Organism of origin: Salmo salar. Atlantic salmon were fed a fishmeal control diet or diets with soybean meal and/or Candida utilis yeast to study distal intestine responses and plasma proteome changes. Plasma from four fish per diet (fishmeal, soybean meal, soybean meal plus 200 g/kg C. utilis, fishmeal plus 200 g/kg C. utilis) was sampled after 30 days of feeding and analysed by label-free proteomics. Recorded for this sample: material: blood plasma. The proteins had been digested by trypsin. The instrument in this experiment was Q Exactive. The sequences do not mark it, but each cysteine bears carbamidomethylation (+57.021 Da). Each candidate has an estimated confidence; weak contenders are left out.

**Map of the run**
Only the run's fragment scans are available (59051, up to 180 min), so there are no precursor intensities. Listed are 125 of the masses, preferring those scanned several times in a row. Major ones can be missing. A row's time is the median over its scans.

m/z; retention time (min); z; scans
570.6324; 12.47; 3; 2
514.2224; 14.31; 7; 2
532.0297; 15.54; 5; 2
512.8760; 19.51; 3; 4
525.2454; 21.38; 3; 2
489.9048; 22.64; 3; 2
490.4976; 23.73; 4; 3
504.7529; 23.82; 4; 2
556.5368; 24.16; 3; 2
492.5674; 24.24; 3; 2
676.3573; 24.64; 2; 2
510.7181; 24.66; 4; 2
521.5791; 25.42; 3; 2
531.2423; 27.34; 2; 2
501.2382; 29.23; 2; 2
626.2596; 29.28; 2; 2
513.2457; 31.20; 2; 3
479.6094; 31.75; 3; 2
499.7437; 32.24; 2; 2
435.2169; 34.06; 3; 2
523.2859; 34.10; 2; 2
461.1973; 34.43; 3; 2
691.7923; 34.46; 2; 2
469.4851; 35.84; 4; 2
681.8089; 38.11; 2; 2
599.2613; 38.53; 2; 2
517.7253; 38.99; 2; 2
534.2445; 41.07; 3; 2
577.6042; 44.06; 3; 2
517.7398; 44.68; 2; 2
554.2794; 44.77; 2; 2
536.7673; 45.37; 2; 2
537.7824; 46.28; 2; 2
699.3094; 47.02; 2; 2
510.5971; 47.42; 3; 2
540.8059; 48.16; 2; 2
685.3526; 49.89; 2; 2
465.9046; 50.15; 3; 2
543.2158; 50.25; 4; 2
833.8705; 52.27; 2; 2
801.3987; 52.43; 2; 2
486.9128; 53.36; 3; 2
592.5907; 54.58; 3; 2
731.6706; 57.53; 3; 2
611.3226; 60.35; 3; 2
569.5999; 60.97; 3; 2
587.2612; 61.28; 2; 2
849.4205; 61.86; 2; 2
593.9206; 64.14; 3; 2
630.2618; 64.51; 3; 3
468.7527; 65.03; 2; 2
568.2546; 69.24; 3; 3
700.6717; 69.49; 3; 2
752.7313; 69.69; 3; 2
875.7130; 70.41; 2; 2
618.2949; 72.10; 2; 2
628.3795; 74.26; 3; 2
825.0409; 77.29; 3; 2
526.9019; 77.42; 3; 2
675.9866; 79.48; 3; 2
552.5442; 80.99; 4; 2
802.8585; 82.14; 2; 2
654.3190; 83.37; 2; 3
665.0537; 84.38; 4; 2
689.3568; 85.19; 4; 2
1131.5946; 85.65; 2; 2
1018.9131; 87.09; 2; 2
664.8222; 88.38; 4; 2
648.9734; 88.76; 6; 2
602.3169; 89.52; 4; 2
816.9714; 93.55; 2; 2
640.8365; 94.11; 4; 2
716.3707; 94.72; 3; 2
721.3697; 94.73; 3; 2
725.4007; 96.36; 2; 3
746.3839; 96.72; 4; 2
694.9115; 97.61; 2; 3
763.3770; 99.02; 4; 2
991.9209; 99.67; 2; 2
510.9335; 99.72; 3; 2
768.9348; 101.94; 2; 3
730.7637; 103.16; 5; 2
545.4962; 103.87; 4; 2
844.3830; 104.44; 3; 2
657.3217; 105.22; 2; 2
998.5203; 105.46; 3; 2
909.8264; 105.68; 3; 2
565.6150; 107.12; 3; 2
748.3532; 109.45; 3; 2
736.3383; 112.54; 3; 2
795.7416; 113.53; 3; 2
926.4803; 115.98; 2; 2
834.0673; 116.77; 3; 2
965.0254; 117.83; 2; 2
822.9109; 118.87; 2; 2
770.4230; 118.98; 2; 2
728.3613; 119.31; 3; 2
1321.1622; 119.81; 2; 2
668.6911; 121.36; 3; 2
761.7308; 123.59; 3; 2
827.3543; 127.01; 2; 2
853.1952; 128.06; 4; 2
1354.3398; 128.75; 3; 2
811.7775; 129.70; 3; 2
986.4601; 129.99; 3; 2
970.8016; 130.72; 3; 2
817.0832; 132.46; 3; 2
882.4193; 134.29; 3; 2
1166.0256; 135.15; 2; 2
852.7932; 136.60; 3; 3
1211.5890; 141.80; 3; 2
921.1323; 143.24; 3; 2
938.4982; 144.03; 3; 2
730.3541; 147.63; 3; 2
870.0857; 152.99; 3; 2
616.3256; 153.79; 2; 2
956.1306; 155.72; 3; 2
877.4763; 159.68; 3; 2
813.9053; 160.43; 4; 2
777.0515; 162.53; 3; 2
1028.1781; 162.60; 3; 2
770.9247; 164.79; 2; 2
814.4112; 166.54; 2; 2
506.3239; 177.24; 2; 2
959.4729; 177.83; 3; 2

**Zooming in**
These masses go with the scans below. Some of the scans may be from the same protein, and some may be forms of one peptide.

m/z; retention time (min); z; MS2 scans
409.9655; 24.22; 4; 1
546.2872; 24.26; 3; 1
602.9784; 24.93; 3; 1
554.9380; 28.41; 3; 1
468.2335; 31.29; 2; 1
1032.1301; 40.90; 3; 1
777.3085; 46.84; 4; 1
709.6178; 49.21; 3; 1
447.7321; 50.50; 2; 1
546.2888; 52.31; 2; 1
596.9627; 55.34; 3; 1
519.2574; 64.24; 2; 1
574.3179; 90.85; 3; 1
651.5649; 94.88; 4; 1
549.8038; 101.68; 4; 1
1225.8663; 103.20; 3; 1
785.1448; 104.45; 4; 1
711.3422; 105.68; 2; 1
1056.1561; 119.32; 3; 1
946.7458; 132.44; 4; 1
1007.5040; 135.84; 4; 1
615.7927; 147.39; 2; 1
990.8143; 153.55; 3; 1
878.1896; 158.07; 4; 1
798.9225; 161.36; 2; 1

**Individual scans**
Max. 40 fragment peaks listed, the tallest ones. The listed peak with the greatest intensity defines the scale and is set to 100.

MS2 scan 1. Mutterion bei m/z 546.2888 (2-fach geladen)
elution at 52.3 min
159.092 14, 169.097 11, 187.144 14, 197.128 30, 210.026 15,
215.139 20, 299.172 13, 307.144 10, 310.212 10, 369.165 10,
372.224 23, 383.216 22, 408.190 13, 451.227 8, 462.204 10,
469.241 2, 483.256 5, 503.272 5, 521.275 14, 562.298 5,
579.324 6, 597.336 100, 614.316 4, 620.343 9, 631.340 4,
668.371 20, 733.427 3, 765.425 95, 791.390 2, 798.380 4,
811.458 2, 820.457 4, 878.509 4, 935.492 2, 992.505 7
Identified fragments: {"307.144": "y2", "408.190": "y3", "521.275": "y4", "620.343": "y5", "733.427": "y6", "820.457": "y7", "935.492": "y8", "992.505": "y9"}
Proposed sequence: VGDSLVLTCK
Confidence: 90%
Source protein: Vascular cell adhesion protein 1 isoform X1 (LOC106598299, A0A1S3QXK6)
Looks chimeric with: LTIPAPQGPAK, 2+, precursor 546.83. Ions: b2 215.139, y4 372.224, y6 597.336, y7 668.371, y8 765.425, y9 878.509

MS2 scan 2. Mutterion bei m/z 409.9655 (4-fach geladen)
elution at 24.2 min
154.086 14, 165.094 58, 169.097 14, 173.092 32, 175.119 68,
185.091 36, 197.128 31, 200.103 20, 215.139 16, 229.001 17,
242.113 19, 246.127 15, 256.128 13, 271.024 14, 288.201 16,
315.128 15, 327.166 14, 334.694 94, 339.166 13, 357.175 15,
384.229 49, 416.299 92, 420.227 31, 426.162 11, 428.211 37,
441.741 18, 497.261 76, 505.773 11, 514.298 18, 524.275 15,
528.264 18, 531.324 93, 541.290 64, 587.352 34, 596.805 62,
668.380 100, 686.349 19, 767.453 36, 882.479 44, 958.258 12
Identified fragments: {"169.097": "PA internal", "173.092": "b2", "175.119": "y1", "185.091": "SP internal", "200.103": "AQ internal", "242.113": "b3-H2O", "256.128": "ASP internal", "288.201": "y2", "315.128": "AQD internal", "327.166": "ASPA internal", "334.694": "y5^2", "339.166": "b4-H2O", "357.175": "b4", "384.229": "y6^2", "416.299": "y3", "428.211": "b5", "441.741": "y7^2", "497.261": "y8-NH3^2", "505.773": "y8^2", "514.298": "y4-NH3", "531.324": "y4", "541.290": "y9^2", "596.805": "y10-NH3^2", "668.380": "y5", "767.453": "y6", "882.479": "y7"}
Proposed sequence: TASPAQAQDVHDKLR
Confidence: 99%
Source protein: Triosephosphate isomerase (LOC106583351, A0A1S3P5Q0)

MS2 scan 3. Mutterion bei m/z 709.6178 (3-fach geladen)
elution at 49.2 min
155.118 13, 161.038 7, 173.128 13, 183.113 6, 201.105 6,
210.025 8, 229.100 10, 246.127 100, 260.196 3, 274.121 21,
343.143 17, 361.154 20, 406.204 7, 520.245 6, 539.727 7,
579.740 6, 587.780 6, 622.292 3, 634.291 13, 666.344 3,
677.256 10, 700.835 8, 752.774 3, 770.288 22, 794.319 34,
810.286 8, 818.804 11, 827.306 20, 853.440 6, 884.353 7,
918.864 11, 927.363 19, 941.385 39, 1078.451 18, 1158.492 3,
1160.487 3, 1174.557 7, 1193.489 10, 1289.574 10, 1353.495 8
Identified fragments: {"246.127": "a2", "274.121": "b2", "343.143": "b3-H2O", "361.154": "b3", "406.204": "y4", "520.245": "y5", "539.727": "y9^2", "634.291": "y6", "677.256": "y11^2", "770.288": "y13^2", "794.319": "y7", "818.804": "y14-NH3^2", "827.306": "y14^2", "918.864": "y16-NH3^2", "927.363": "y16^2", "941.385": "y8", "1078.451": "y9", "1193.489": "y10", "1353.495": "y11"}
Proposed sequence: CLSLNGECDHFCNNSGSR
Confidence: 75%

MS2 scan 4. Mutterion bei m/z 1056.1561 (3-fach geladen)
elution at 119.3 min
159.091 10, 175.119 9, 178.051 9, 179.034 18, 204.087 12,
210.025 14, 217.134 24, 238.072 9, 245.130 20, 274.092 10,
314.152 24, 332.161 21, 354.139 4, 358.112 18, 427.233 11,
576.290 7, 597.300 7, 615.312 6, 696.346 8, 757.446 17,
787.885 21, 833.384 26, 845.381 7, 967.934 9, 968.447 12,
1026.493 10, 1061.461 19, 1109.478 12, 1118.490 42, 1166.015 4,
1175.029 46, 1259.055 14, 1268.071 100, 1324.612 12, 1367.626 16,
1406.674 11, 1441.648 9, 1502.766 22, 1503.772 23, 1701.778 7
Identified fragments: {"159.091": "immonium W", "175.119": "y1", "314.152": "SPF-H2O internal", "332.161": "SPF internal", "576.290": "y4", "615.312": "b6-H2O", "787.885": "y12^2", "833.384": "y6", "845.381": "y13^2", "967.934": "y15^2", "1109.478": "y18-NH3^2", "1166.015": "y19-NH3^2", "1259.055": "y20-NH3^2", "1367.626": "y22^2"}
Proposed sequence: TSPFSIWINGENMDVLEREDQEQSWR
Confidence: 90%
Source protein: Clusterin (CLUS, C0H9Y2)

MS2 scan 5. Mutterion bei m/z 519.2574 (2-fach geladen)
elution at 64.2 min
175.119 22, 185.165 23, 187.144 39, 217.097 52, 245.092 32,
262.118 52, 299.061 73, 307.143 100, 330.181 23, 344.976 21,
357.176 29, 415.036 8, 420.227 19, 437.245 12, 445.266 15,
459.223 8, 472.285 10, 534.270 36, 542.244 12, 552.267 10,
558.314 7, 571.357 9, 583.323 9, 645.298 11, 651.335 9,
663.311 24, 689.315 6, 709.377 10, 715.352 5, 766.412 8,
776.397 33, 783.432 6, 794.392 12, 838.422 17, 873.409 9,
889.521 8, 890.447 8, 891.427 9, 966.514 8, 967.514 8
Identified fragments: {"245.092": "b2-NH3", "262.118": "b2", "307.143": "y2", "357.176": "NLE internal", "420.227": "y3", "534.270": "y4", "645.298": "y5-H2O", "663.311": "y5", "776.397": "y6", "890.447": "y7"}
Proposed sequence: FNLENICK
Confidence: 99%
Source protein: Lumican (lum, A0A1S3N0Y4)

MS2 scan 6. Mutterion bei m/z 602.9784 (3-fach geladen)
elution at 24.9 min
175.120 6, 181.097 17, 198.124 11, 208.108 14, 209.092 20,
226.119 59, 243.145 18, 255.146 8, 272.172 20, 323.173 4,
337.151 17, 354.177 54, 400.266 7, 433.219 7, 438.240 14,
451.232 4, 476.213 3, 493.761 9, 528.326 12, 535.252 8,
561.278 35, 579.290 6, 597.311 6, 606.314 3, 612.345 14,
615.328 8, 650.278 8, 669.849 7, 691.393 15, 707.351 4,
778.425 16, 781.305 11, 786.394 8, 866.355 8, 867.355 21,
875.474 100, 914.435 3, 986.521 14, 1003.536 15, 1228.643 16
Identified fragments: {"175.120": "y1", "198.124": "a2", "208.108": "b2-H2O", "209.092": "b2-NH3", "226.119": "b2", "255.146": "y2-NH3", "272.172": "y2", "323.173": "b3", "354.177": "PQQ internal", "400.266": "y3", "433.219": "b4-H2O", "438.240": "y7^2", "451.232": "b4", "476.213": "QPSY internal", "493.761": "y8-NH3^2", "528.326": "y4", "561.278": "b5-H2O", "579.290": "b5", "597.311": "p-NH3^3", "606.314": "y10-NH3^2", "669.849": "y11-H2O^2", "691.393": "y5", "707.351": "PQQPQQ internal", "778.425": "y6", "786.394": "b7-H2O", "875.474": "y7", "986.521": "y8-NH3", "1003.536": "y8", "1228.643": "y10"}
Proposed sequence: QPPQQPQQPSYQKPR
Confidence: 99%
Source protein: Zona pellucida sperm-binding protein 3 (LOC100380781, A0A1S3KPB9)

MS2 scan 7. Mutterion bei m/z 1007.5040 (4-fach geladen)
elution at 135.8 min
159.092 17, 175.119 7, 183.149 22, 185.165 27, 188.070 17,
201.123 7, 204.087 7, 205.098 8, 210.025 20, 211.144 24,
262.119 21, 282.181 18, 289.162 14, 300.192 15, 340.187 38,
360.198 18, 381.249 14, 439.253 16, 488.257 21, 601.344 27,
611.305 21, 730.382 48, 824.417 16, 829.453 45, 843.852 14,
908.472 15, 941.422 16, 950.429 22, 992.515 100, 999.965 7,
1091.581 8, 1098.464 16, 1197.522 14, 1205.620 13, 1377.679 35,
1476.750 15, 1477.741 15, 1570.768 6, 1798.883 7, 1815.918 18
Identified fragments: {"159.092": "immonium W", "175.119": "y1", "183.149": "IP-CO internal", "185.165": "a2", "201.123": "TV internal", "211.144": "IP internal", "282.181": "b3-H2O", "289.162": "y2", "300.192": "b3", "340.187": "PLE internal", "360.198": "y3", "381.249": "b4-H2O", "439.253": "PLEV internal", "488.257": "y4", "601.344": "y5", "611.305": "PLEVGD internal", "730.382": "y6", "829.453": "y7", "908.472": "y16^2", "941.422": "b19-NH3^2", "992.515": "y8", "1091.581": "y9", "1205.620": "y10", "1377.679": "y12", "1476.750": "y13", "1477.741": "y13 isotope", "1798.883": "y16-NH3", "1815.918": "y16"}
Proposed sequence: LVSVWDTVGSDAHDSGSNAVVIPLEVGDNVYVELQANR selected as M+2
Confidence: 50%
Also possible: LVSVWDTVGSDAHDSGSN[+0.9840]AVVIPLEVGDNVYVELQANR selected as M+1 40%
Deamidation and a 13C precursor both add about 1 Da.
Source protein: Complement C1q-like protein 2 isoform X1 (LOC106601034, A0A1S3R8C1)

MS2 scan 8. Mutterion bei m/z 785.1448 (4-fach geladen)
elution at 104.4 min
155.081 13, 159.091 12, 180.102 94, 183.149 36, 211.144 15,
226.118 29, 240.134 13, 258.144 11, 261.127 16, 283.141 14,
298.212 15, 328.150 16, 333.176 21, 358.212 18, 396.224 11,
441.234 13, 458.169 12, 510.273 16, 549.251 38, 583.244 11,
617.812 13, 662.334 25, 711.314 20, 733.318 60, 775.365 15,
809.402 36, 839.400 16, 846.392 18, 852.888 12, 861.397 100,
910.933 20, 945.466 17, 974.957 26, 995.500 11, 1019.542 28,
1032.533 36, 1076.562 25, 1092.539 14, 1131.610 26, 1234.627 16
Identified fragments: {"155.081": "GP internal", "159.091": "immonium W", "183.149": "PI-CO internal", "211.144": "PI internal", "240.134": "EK-H2O internal", "258.144": "EK internal", "283.141": "PAN internal", "333.176": "y3", "358.212": "PIF internal", "396.224": "PANI internal", "510.273": "y9^2", "549.251": "y5", "583.244": "b5", "617.812": "b11^2", "662.334": "y6", "775.365": "b13^2", "809.402": "y7", "839.400": "b7", "852.888": "b15-NH3^2", "861.397": "b15^2", "910.933": "b16^2", "974.957": "b17^2", "1019.542": "y9", "1076.562": "y10", "1234.627": "b11"}
Proposed sequence: DTTQHQKPANIWEGDVQLGPIFISEKDA
Confidence: 99%
Source protein: Zona pellucida sperm-binding protein 3 (LOC100380781, A0A1S3KPB9)

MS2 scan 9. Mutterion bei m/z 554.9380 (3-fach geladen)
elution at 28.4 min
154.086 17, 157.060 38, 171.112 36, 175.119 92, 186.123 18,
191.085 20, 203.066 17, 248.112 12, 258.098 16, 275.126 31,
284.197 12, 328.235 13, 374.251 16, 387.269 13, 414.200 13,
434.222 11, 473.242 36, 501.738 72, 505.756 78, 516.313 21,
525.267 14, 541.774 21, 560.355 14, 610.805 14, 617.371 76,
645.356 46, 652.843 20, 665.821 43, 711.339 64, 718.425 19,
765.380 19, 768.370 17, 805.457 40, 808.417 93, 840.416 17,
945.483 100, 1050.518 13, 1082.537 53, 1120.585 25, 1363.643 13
Identified fragments: {"175.119": "y1", "203.066": "b2", "275.126": "HH internal", "387.269": "y3", "473.242": "y7^2", "516.313": "y4", "541.774": "y8^2", "645.356": "y5", "665.821": "y10-NH3^2", "808.417": "y6", "945.483": "y7", "1082.537": "y8"}
Proposed sequence: SDIQHHHYEELVR
Confidence: 99%
Source protein: Carboxypeptidase E (CBPN, B5X1N1)

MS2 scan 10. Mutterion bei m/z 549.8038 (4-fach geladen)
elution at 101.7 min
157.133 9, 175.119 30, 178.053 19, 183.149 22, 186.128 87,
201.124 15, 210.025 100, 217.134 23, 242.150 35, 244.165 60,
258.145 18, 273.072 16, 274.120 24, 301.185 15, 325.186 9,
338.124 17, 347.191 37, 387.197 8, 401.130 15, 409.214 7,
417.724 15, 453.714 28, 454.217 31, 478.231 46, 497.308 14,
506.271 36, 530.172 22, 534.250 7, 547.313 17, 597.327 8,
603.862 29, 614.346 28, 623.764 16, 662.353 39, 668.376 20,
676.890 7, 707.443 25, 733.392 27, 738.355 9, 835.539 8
Identified fragments: {"258.145": "y2-H2O", "274.120": "AMA internal", "347.191": "y3", "478.231": "y4", "497.308": "b5", "547.313": "b10^2", "597.327": "PLKEE internal", "603.862": "b11^2", "662.353": "y6", "668.376": "b12^2", "707.443": "b7", "733.392": "y7", "835.539": "b8"}
Proposed sequence: KPLTGPLKEELEQALAMAEK
Confidence: 99%
Source protein: Clusterin (CLUS, C0H9Y2)

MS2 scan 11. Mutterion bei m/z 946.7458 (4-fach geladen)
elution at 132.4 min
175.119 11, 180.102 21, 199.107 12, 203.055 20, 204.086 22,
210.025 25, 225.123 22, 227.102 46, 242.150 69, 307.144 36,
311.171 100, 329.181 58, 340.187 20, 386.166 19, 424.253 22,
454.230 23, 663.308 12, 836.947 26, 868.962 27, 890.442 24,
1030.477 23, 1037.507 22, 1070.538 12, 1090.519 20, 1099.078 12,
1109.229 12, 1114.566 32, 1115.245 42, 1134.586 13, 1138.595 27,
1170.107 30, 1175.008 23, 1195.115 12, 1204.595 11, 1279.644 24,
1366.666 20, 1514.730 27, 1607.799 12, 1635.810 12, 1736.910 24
Identified fragments: {"199.107": "PE-CO internal", "225.123": "b2-NH3", "227.102": "PE internal", "242.150": "b2", "307.144": "y2", "311.171": "b3-H2O", "329.181": "b3", "340.187": "IPE internal", "424.253": "b4-H2O", "454.230": "PEIN internal", "663.308": "y5", "890.442": "y7", "1037.507": "y8", "1114.566": "y27^3", "1134.586": "b10-H2O", "1195.115": "y19^2", "1279.644": "y10", "1514.730": "b13-NH3", "1635.810": "y13"}
Proposed sequence: LQSIPEINEQLEHLYLQVNEINKFNLENICK selected as M+1
Confidence: 85%
Source protein: Lumican (lum, A0A1S3N0Y4)

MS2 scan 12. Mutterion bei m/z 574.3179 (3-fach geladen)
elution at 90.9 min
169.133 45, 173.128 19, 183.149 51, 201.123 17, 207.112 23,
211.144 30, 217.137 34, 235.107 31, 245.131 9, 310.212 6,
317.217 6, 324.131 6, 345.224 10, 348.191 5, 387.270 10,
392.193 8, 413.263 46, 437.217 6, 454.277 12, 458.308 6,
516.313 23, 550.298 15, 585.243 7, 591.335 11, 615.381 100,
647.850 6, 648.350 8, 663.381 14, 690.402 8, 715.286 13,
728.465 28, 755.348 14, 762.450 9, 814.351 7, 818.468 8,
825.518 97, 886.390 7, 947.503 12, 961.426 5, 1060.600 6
Identified fragments: {"317.217": "y3", "454.277": "y4", "591.335": "y5", "647.850": "y11^2", "648.350": "y11^2 isotope", "690.402": "y6", "818.468": "y7", "947.503": "y8", "1060.600": "y9"}
Proposed sequence: EALISFLEQVHHGIK
Confidence: 90%
Source protein: Carboxypeptidase E (CBPN, B5X1N1)

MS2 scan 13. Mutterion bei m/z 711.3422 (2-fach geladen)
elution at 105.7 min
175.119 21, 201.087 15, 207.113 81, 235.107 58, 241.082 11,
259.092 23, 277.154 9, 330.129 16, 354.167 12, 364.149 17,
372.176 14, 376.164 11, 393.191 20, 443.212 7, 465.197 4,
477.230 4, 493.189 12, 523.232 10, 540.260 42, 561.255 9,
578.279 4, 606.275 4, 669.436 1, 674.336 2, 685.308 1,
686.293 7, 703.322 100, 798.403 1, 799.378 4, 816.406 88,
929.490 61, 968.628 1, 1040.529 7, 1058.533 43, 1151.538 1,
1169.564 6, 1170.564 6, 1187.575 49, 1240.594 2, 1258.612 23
Identified fragments: {"175.119": "y1", "201.087": "AE internal", "207.113": "a2", "235.107": "b2", "241.082": "EE-H2O internal", "259.092": "EE internal", "277.154": "LY internal", "330.129": "AEE internal", "354.167": "EEL-H2O internal", "364.149": "b3", "372.176": "EEL internal", "376.164": "y3-NH3", "393.191": "y3", "443.212": "AEEL internal", "465.197": "a4", "493.189": "b4", "523.232": "y4-NH3", "540.260": "y4", "578.279": "a5", "606.275": "b5", "685.308": "y5-H2O", "686.293": "y5-NH3", "703.322": "y5", "798.403": "y6-H2O", "799.378": "y6-NH3", "816.406": "y6", "929.490": "y7", "1040.529": "y8-H2O", "1058.533": "y8", "1169.564": "y9-H2O", "1170.564": "y9-H2O isotope", "1187.575": "y9", "1240.594": "y10-H2O", "1258.612": "y10"}
Proposed sequence: YAEELLYFSMR
Confidence: 99%
Source protein: Zona pellucida sperm-binding protein 3 (LOC100380781, A0A1S3KPB9)

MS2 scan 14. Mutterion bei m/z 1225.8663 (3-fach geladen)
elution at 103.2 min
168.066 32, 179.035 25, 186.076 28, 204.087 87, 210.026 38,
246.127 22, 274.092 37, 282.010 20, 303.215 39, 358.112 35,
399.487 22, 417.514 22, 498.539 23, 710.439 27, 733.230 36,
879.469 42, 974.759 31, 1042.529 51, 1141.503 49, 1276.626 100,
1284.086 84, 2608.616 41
Identified fragments: {"303.215": "y2", "879.469": "y8", "1042.529": "y9", "1141.503": "y19^2", "1276.626": "y11", "1284.086": "y22^2"}
Proposed sequence: FDN[+0.9840]GDCGDLLGEVTIEDCCLNPHYGYIGADRK selected as M+1
Confidence: 55%
Source protein: Properdin (LOC106566833, A0A1S3LII4), if the peptide is right

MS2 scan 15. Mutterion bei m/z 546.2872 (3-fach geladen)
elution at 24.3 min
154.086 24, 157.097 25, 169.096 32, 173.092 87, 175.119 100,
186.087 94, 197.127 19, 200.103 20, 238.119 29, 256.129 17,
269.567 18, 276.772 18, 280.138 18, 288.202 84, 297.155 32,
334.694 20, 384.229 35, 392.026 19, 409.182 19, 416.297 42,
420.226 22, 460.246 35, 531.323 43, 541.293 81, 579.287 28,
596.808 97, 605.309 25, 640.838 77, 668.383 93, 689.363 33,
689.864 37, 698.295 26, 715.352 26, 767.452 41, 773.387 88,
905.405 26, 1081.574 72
The same neutral mass as scan 2, in a different charge state and at about the same time. The peaks in common include that scan's y2, y3, y4, y5, y5^2, y6, y6^2 and y9^2.
Identified fragments: {"169.096": "PA internal", "173.092": "b2", "175.119": "y1", "200.103": "AQ internal", "238.119": "ASP-H2O internal", "256.129": "ASP internal", "288.202": "y2", "297.155": "PAQ internal", "334.694": "y5^2", "384.229": "y6^2", "416.297": "y3", "531.323": "y4", "541.293": "y9^2", "596.808": "y10-NH3^2", "640.838": "y11^2", "668.383": "y5", "689.363": "y12^2", "689.864": "y12^2 isotope", "767.452": "y6", "1081.574": "y9"}
Proposed sequence: TASPAQAQDVHDKLR
Confidence: 99%
Source protein: Triosephosphate isomerase (LOC106583351, A0A1S3P5Q0)

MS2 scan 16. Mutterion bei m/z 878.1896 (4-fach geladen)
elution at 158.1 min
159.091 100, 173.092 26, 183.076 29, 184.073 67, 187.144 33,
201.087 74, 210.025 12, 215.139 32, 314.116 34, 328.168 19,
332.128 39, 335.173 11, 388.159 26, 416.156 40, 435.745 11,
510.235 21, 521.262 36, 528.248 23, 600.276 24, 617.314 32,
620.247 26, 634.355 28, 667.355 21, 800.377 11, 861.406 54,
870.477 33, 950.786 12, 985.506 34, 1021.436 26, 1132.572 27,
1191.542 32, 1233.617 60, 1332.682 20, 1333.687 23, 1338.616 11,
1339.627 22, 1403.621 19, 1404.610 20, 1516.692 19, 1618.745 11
Identified fragments: no assignments
Proposed sequence: not identified

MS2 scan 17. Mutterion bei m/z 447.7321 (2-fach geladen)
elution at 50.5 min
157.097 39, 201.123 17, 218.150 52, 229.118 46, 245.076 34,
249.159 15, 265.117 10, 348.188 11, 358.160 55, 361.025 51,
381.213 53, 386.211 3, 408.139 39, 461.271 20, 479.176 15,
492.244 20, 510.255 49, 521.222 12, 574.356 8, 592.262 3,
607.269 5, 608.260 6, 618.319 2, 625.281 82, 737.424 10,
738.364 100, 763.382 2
Identified fragments: no assignments
Proposed sequence: no peptide assigned

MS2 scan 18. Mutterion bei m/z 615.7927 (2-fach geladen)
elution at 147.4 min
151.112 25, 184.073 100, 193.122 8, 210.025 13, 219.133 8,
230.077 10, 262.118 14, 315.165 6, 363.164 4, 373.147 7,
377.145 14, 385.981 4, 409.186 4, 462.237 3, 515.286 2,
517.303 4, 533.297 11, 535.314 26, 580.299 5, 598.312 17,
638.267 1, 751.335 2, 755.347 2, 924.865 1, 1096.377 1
Identified fragments: {"219.133": "y2", "230.077": "b2", "315.165": "y3-H2O", "377.145": "b3", "462.237": "y4-H2O", "751.335": "b6"}
Proposed sequence: NDFFNIFNTV
Confidence: 99%
Source protein: Ependymin-2 (epd2, P28772)

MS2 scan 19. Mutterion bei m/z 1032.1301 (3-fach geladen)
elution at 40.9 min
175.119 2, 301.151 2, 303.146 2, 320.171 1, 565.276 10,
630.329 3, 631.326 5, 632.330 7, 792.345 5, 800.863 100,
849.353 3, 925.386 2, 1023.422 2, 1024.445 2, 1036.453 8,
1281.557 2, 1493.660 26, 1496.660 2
Identified fragments: {"175.119": "y1", "792.345": "y12-NH3^2", "800.863": "y12^2", "1281.557": "y21^2"}
Proposed sequence: KADTDDNQGSLAFEEFCTFYKMMSTR selected as M+2
Confidence: 25%
Also possible: RHLSTLEEGGGSSGGGGGGGGGHDWQGVRGCR 5%
Another sequence also explains some of the peaks.
Source protein: Phosphoinositide phospholipase C (plch2b, A0A1S3P2G0), if the peptide is right

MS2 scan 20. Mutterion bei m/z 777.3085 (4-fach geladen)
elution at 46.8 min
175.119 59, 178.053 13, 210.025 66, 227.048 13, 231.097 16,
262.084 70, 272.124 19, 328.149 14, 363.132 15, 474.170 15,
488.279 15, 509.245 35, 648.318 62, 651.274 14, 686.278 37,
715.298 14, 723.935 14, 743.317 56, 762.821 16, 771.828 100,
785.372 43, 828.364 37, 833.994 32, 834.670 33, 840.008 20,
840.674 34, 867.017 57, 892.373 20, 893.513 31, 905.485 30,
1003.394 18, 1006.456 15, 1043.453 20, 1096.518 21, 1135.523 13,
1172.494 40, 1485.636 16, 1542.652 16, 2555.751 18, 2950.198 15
Identified fragments: {"175.119": "y1", "231.097": "TE internal", "262.084": "b2", "328.149": "TEP internal", "363.132": "b3", "474.170": "b4-H2O", "488.279": "y4", "648.318": "y5", "651.274": "y10^2", "686.278": "b6", "743.317": "y12^2", "762.821": "y13-H2O^2", "771.828": "y13^2", "785.372": "y6", "840.008": "y22^3", "1003.394": "y17^2", "1043.453": "y8", "1172.494": "y9", "1485.636": "y12", "1542.652": "y13"}
Proposed sequence: TCTEPPPTCGSSCEGPSEEEEHCVVDR
Confidence: 99%
Source protein: Properdin (LOC106566833, A0A1S3LII4)

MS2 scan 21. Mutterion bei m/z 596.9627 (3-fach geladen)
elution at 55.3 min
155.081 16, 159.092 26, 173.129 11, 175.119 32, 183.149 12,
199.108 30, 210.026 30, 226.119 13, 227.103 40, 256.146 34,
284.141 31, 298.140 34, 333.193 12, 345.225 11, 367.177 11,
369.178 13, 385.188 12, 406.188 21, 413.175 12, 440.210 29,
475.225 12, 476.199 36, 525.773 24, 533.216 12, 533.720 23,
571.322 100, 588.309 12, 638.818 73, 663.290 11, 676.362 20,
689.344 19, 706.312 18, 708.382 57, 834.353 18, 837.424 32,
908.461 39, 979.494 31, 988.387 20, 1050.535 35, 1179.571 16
Identified fragments: {"155.081": "GP internal", "159.092": "immonium W", "175.119": "y1", "199.108": "TP internal", "226.119": "b3", "227.103": "PE internal", "256.146": "PW-CO internal", "284.141": "PW internal", "298.140": "PEA internal", "345.225": "y3", "367.177": "PWT-H2O internal", "369.178": "PEAA internal", "385.188": "PWT internal", "525.773": "y10^2", "571.322": "y5", "638.818": "y12^2", "689.344": "y13^2", "708.382": "y6", "837.424": "y7", "908.461": "y8", "979.494": "y9", "1050.535": "y10", "1179.571": "y11"}
Proposed sequence: AGPWTPEAAAEHPEAVR
Confidence: 99%
Source protein: Betaine--homocysteine S-methyltransferase 1 (bhmt, A0A1S3LST5)

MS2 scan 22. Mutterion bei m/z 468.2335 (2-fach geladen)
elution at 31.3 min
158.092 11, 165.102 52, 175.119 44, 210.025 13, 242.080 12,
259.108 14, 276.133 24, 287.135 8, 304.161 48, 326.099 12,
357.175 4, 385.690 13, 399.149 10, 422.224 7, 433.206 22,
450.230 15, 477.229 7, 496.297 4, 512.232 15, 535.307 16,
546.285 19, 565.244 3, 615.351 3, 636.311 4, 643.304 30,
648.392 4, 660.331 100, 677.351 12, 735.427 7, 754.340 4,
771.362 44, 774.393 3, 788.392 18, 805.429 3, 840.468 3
Identified fragments: {"158.092": "y1-NH3", "175.119": "y1", "259.108": "b2-NH3", "276.133": "b2", "287.135": "y2-NH3", "304.161": "y2", "357.175": "NLE internal", "385.690": "y6-H2O^2", "433.206": "y3", "546.285": "y4", "643.304": "y5-NH3", "660.331": "y5", "771.362": "y6-NH3", "788.392": "y6"}
Proposed sequence: FQNLEER
Confidence: 99%
Source protein: Clusterin (CLUS, C0H9Y2)

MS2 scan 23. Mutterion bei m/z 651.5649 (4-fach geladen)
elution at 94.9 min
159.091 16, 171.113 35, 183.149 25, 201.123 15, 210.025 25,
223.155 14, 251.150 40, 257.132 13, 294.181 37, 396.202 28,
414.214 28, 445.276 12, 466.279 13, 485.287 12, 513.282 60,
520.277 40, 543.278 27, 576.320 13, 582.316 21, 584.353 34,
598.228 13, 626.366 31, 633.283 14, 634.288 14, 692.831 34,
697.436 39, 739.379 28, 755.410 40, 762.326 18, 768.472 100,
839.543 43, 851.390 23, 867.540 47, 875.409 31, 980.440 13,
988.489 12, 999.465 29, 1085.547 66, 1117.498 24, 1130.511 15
Identified fragments: {"223.155": "a2", "251.150": "b2", "294.181": "y2", "396.202": "b3-H2O", "414.214": "b3", "485.287": "a4", "513.282": "b4", "520.277": "y4", "626.366": "b5", "692.831": "y12^2", "755.410": "b6", "851.390": "y7", "980.440": "y8", "1117.498": "y9"}
Proposed sequence: HLYVLEFSDNPGIHEAMEPEFK selected as M+1
Confidence: 98%
Source protein: Carboxypeptidase E (CBPN, B5X1N1)

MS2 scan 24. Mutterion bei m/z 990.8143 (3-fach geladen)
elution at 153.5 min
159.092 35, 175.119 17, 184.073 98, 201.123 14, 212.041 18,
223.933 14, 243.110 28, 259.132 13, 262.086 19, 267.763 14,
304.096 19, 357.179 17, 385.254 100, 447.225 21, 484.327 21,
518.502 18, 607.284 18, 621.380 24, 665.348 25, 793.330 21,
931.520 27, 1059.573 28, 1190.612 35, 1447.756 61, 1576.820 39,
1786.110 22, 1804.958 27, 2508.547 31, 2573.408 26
Identified fragments: {"175.119": "y1", "243.110": "b3", "357.179": "NIE internal", "385.254": "y3", "484.327": "y4", "621.380": "y5", "931.520": "y7", "1059.573": "y8", "1190.612": "y9", "1447.756": "y12", "1576.820": "y13"}
Proposed sequence: AGNMYVLGDM[+15.9949]VNIEASVMQYFHVPLR
Confidence: 45%
Also possible: AGNM[+15.9949]YVLGDMVNIEASVMQYFHVPLR 40%
The fragments leave the site open.
Source protein: Zona pellucida sperm-binding protein 3 (LOC100380781, A0A1S3KPB9)

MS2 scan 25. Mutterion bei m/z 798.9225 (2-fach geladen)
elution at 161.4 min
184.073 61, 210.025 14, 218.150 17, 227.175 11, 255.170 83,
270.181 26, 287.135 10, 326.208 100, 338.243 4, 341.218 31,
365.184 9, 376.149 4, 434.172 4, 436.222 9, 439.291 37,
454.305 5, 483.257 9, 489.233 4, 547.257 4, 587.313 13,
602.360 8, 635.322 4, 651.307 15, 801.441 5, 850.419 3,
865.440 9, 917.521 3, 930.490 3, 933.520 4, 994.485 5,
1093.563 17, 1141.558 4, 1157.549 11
Identified fragments: {"489.233": "b8-NH3^2", "602.360": "y5", "865.440": "b7", "930.490": "b8-CH4SO", "994.485": "b8", "1093.563": "b9"}
Proposed sequence: KM[+15.9949]AEYLLEVLQDK selected as M+1
Confidence: 30%
Source protein: Phosphoinositide phospholipase C (plch2b, A0A1S3P2G0), if the peptide is right

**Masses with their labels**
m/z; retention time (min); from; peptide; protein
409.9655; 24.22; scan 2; TASPAQAQDVHDKLR; Triosephosphate isomerase (A0A1S3P5Q0)
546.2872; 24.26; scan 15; TASPAQAQDVHDKLR; Triosephosphate isomerase (A0A1S3P5Q0)
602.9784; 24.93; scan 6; QPPQQPQQPSYQKPR; Zona pellucida sperm-binding protein 3 (A0A1S3KPB9)
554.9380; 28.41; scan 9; SDIQHHHYEELVR; CBPN
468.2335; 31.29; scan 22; FQNLEER; CLUS
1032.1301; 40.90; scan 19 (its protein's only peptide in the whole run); KADTDDNQGSLAFEEFCTFYKMMSTR selected as M+2 (only a guess); plch2b, if the peptide is right (rests on one peptide)
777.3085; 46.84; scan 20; TCTEPPPTCGSSCEGPSEEEEHCVVDR; Properdin (A0A1S3LII4)
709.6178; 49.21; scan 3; CLSLNGECDHFCNNSGSR (uncertain); -
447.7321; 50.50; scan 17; unlabelled; -
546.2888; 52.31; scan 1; VGDSLVLTCK; Vascular cell adhesion protein 1 isoform X1 (A0A1S3QXK6)
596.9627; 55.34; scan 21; AGPWTPEAAAEHPEAVR; bhmt
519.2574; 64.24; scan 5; FNLENICK; lum
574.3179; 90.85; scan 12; EALISFLEQVHHGIK; CBPN
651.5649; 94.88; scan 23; HLYVLEFSDNPGIHEAMEPEFK selected as M+1; CBPN
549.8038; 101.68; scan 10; KPLTGPLKEELEQALAMAEK; CLUS
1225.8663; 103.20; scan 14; FDN[+0.9840]GDCGDLLGEVTIEDCCLNPHYGYIGADRK selected as M+1 (uncertain); Properdin (A0A1S3LII4), if the peptide is right
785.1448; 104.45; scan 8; DTTQHQKPANIWEGDVQLGPIFISEKDA; Zona pellucida sperm-binding protein 3 (A0A1S3KPB9)
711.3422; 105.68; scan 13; YAEELLYFSMR; Zona pellucida sperm-binding protein 3 (A0A1S3KPB9)
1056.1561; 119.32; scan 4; TSPFSIWINGENMDVLEREDQEQSWR; CLUS
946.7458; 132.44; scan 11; LQSIPEINEQLEHLYLQVNEINKFNLENICK selected as M+1; lum
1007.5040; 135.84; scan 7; LVSVWDTVGSDAHDSGSNAVVIPLEVGDNVYVELQANR selected as M+2 (uncertain); Complement C1q-like protein 2 isoform X1 (A0A1S3R8C1)
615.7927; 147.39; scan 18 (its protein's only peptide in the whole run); NDFFNIFNTV; epd2 (rests on one peptide)
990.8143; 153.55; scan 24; AGNMYVLGDM[+15.9949]VNIEASVMQYFHVPLR (site uncertain); Zona pellucida sperm-binding protein 3 (A0A1S3KPB9)
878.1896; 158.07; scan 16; unlabelled; -
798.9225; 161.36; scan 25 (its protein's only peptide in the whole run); KM[+15.9949]AEYLLEVLQDK selected as M+1 (only a guess); plch2b, if the peptide is right (rests on one peptide)

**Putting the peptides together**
- Scans 4, 10 and 22: 3 peptides of Clusterin (CLUS, C0H9Y2). These scans cover residues 145-177 and 336-355 of its 468 residues.
- Scans 5 and 11: 2 peptides of Lumican (lum, A0A1S3N0Y4). These scans cover residues 288-318 of its 360 residues.
- Scans 6, 8, 13 and 24: 4 peptides of Zona pellucida sperm-binding protein 3 (LOC100380781, A0A1S3KPB9). These scans cover residues 41-55, 222-232, 243-268 and 410-437 of its 437 residues.
- Scans 9, 12 and 23: 3 peptides of Carboxypeptidase E (CBPN, B5X1N1). These scans cover residues 25-37, 63-84 and 331-345 of its 448 residues.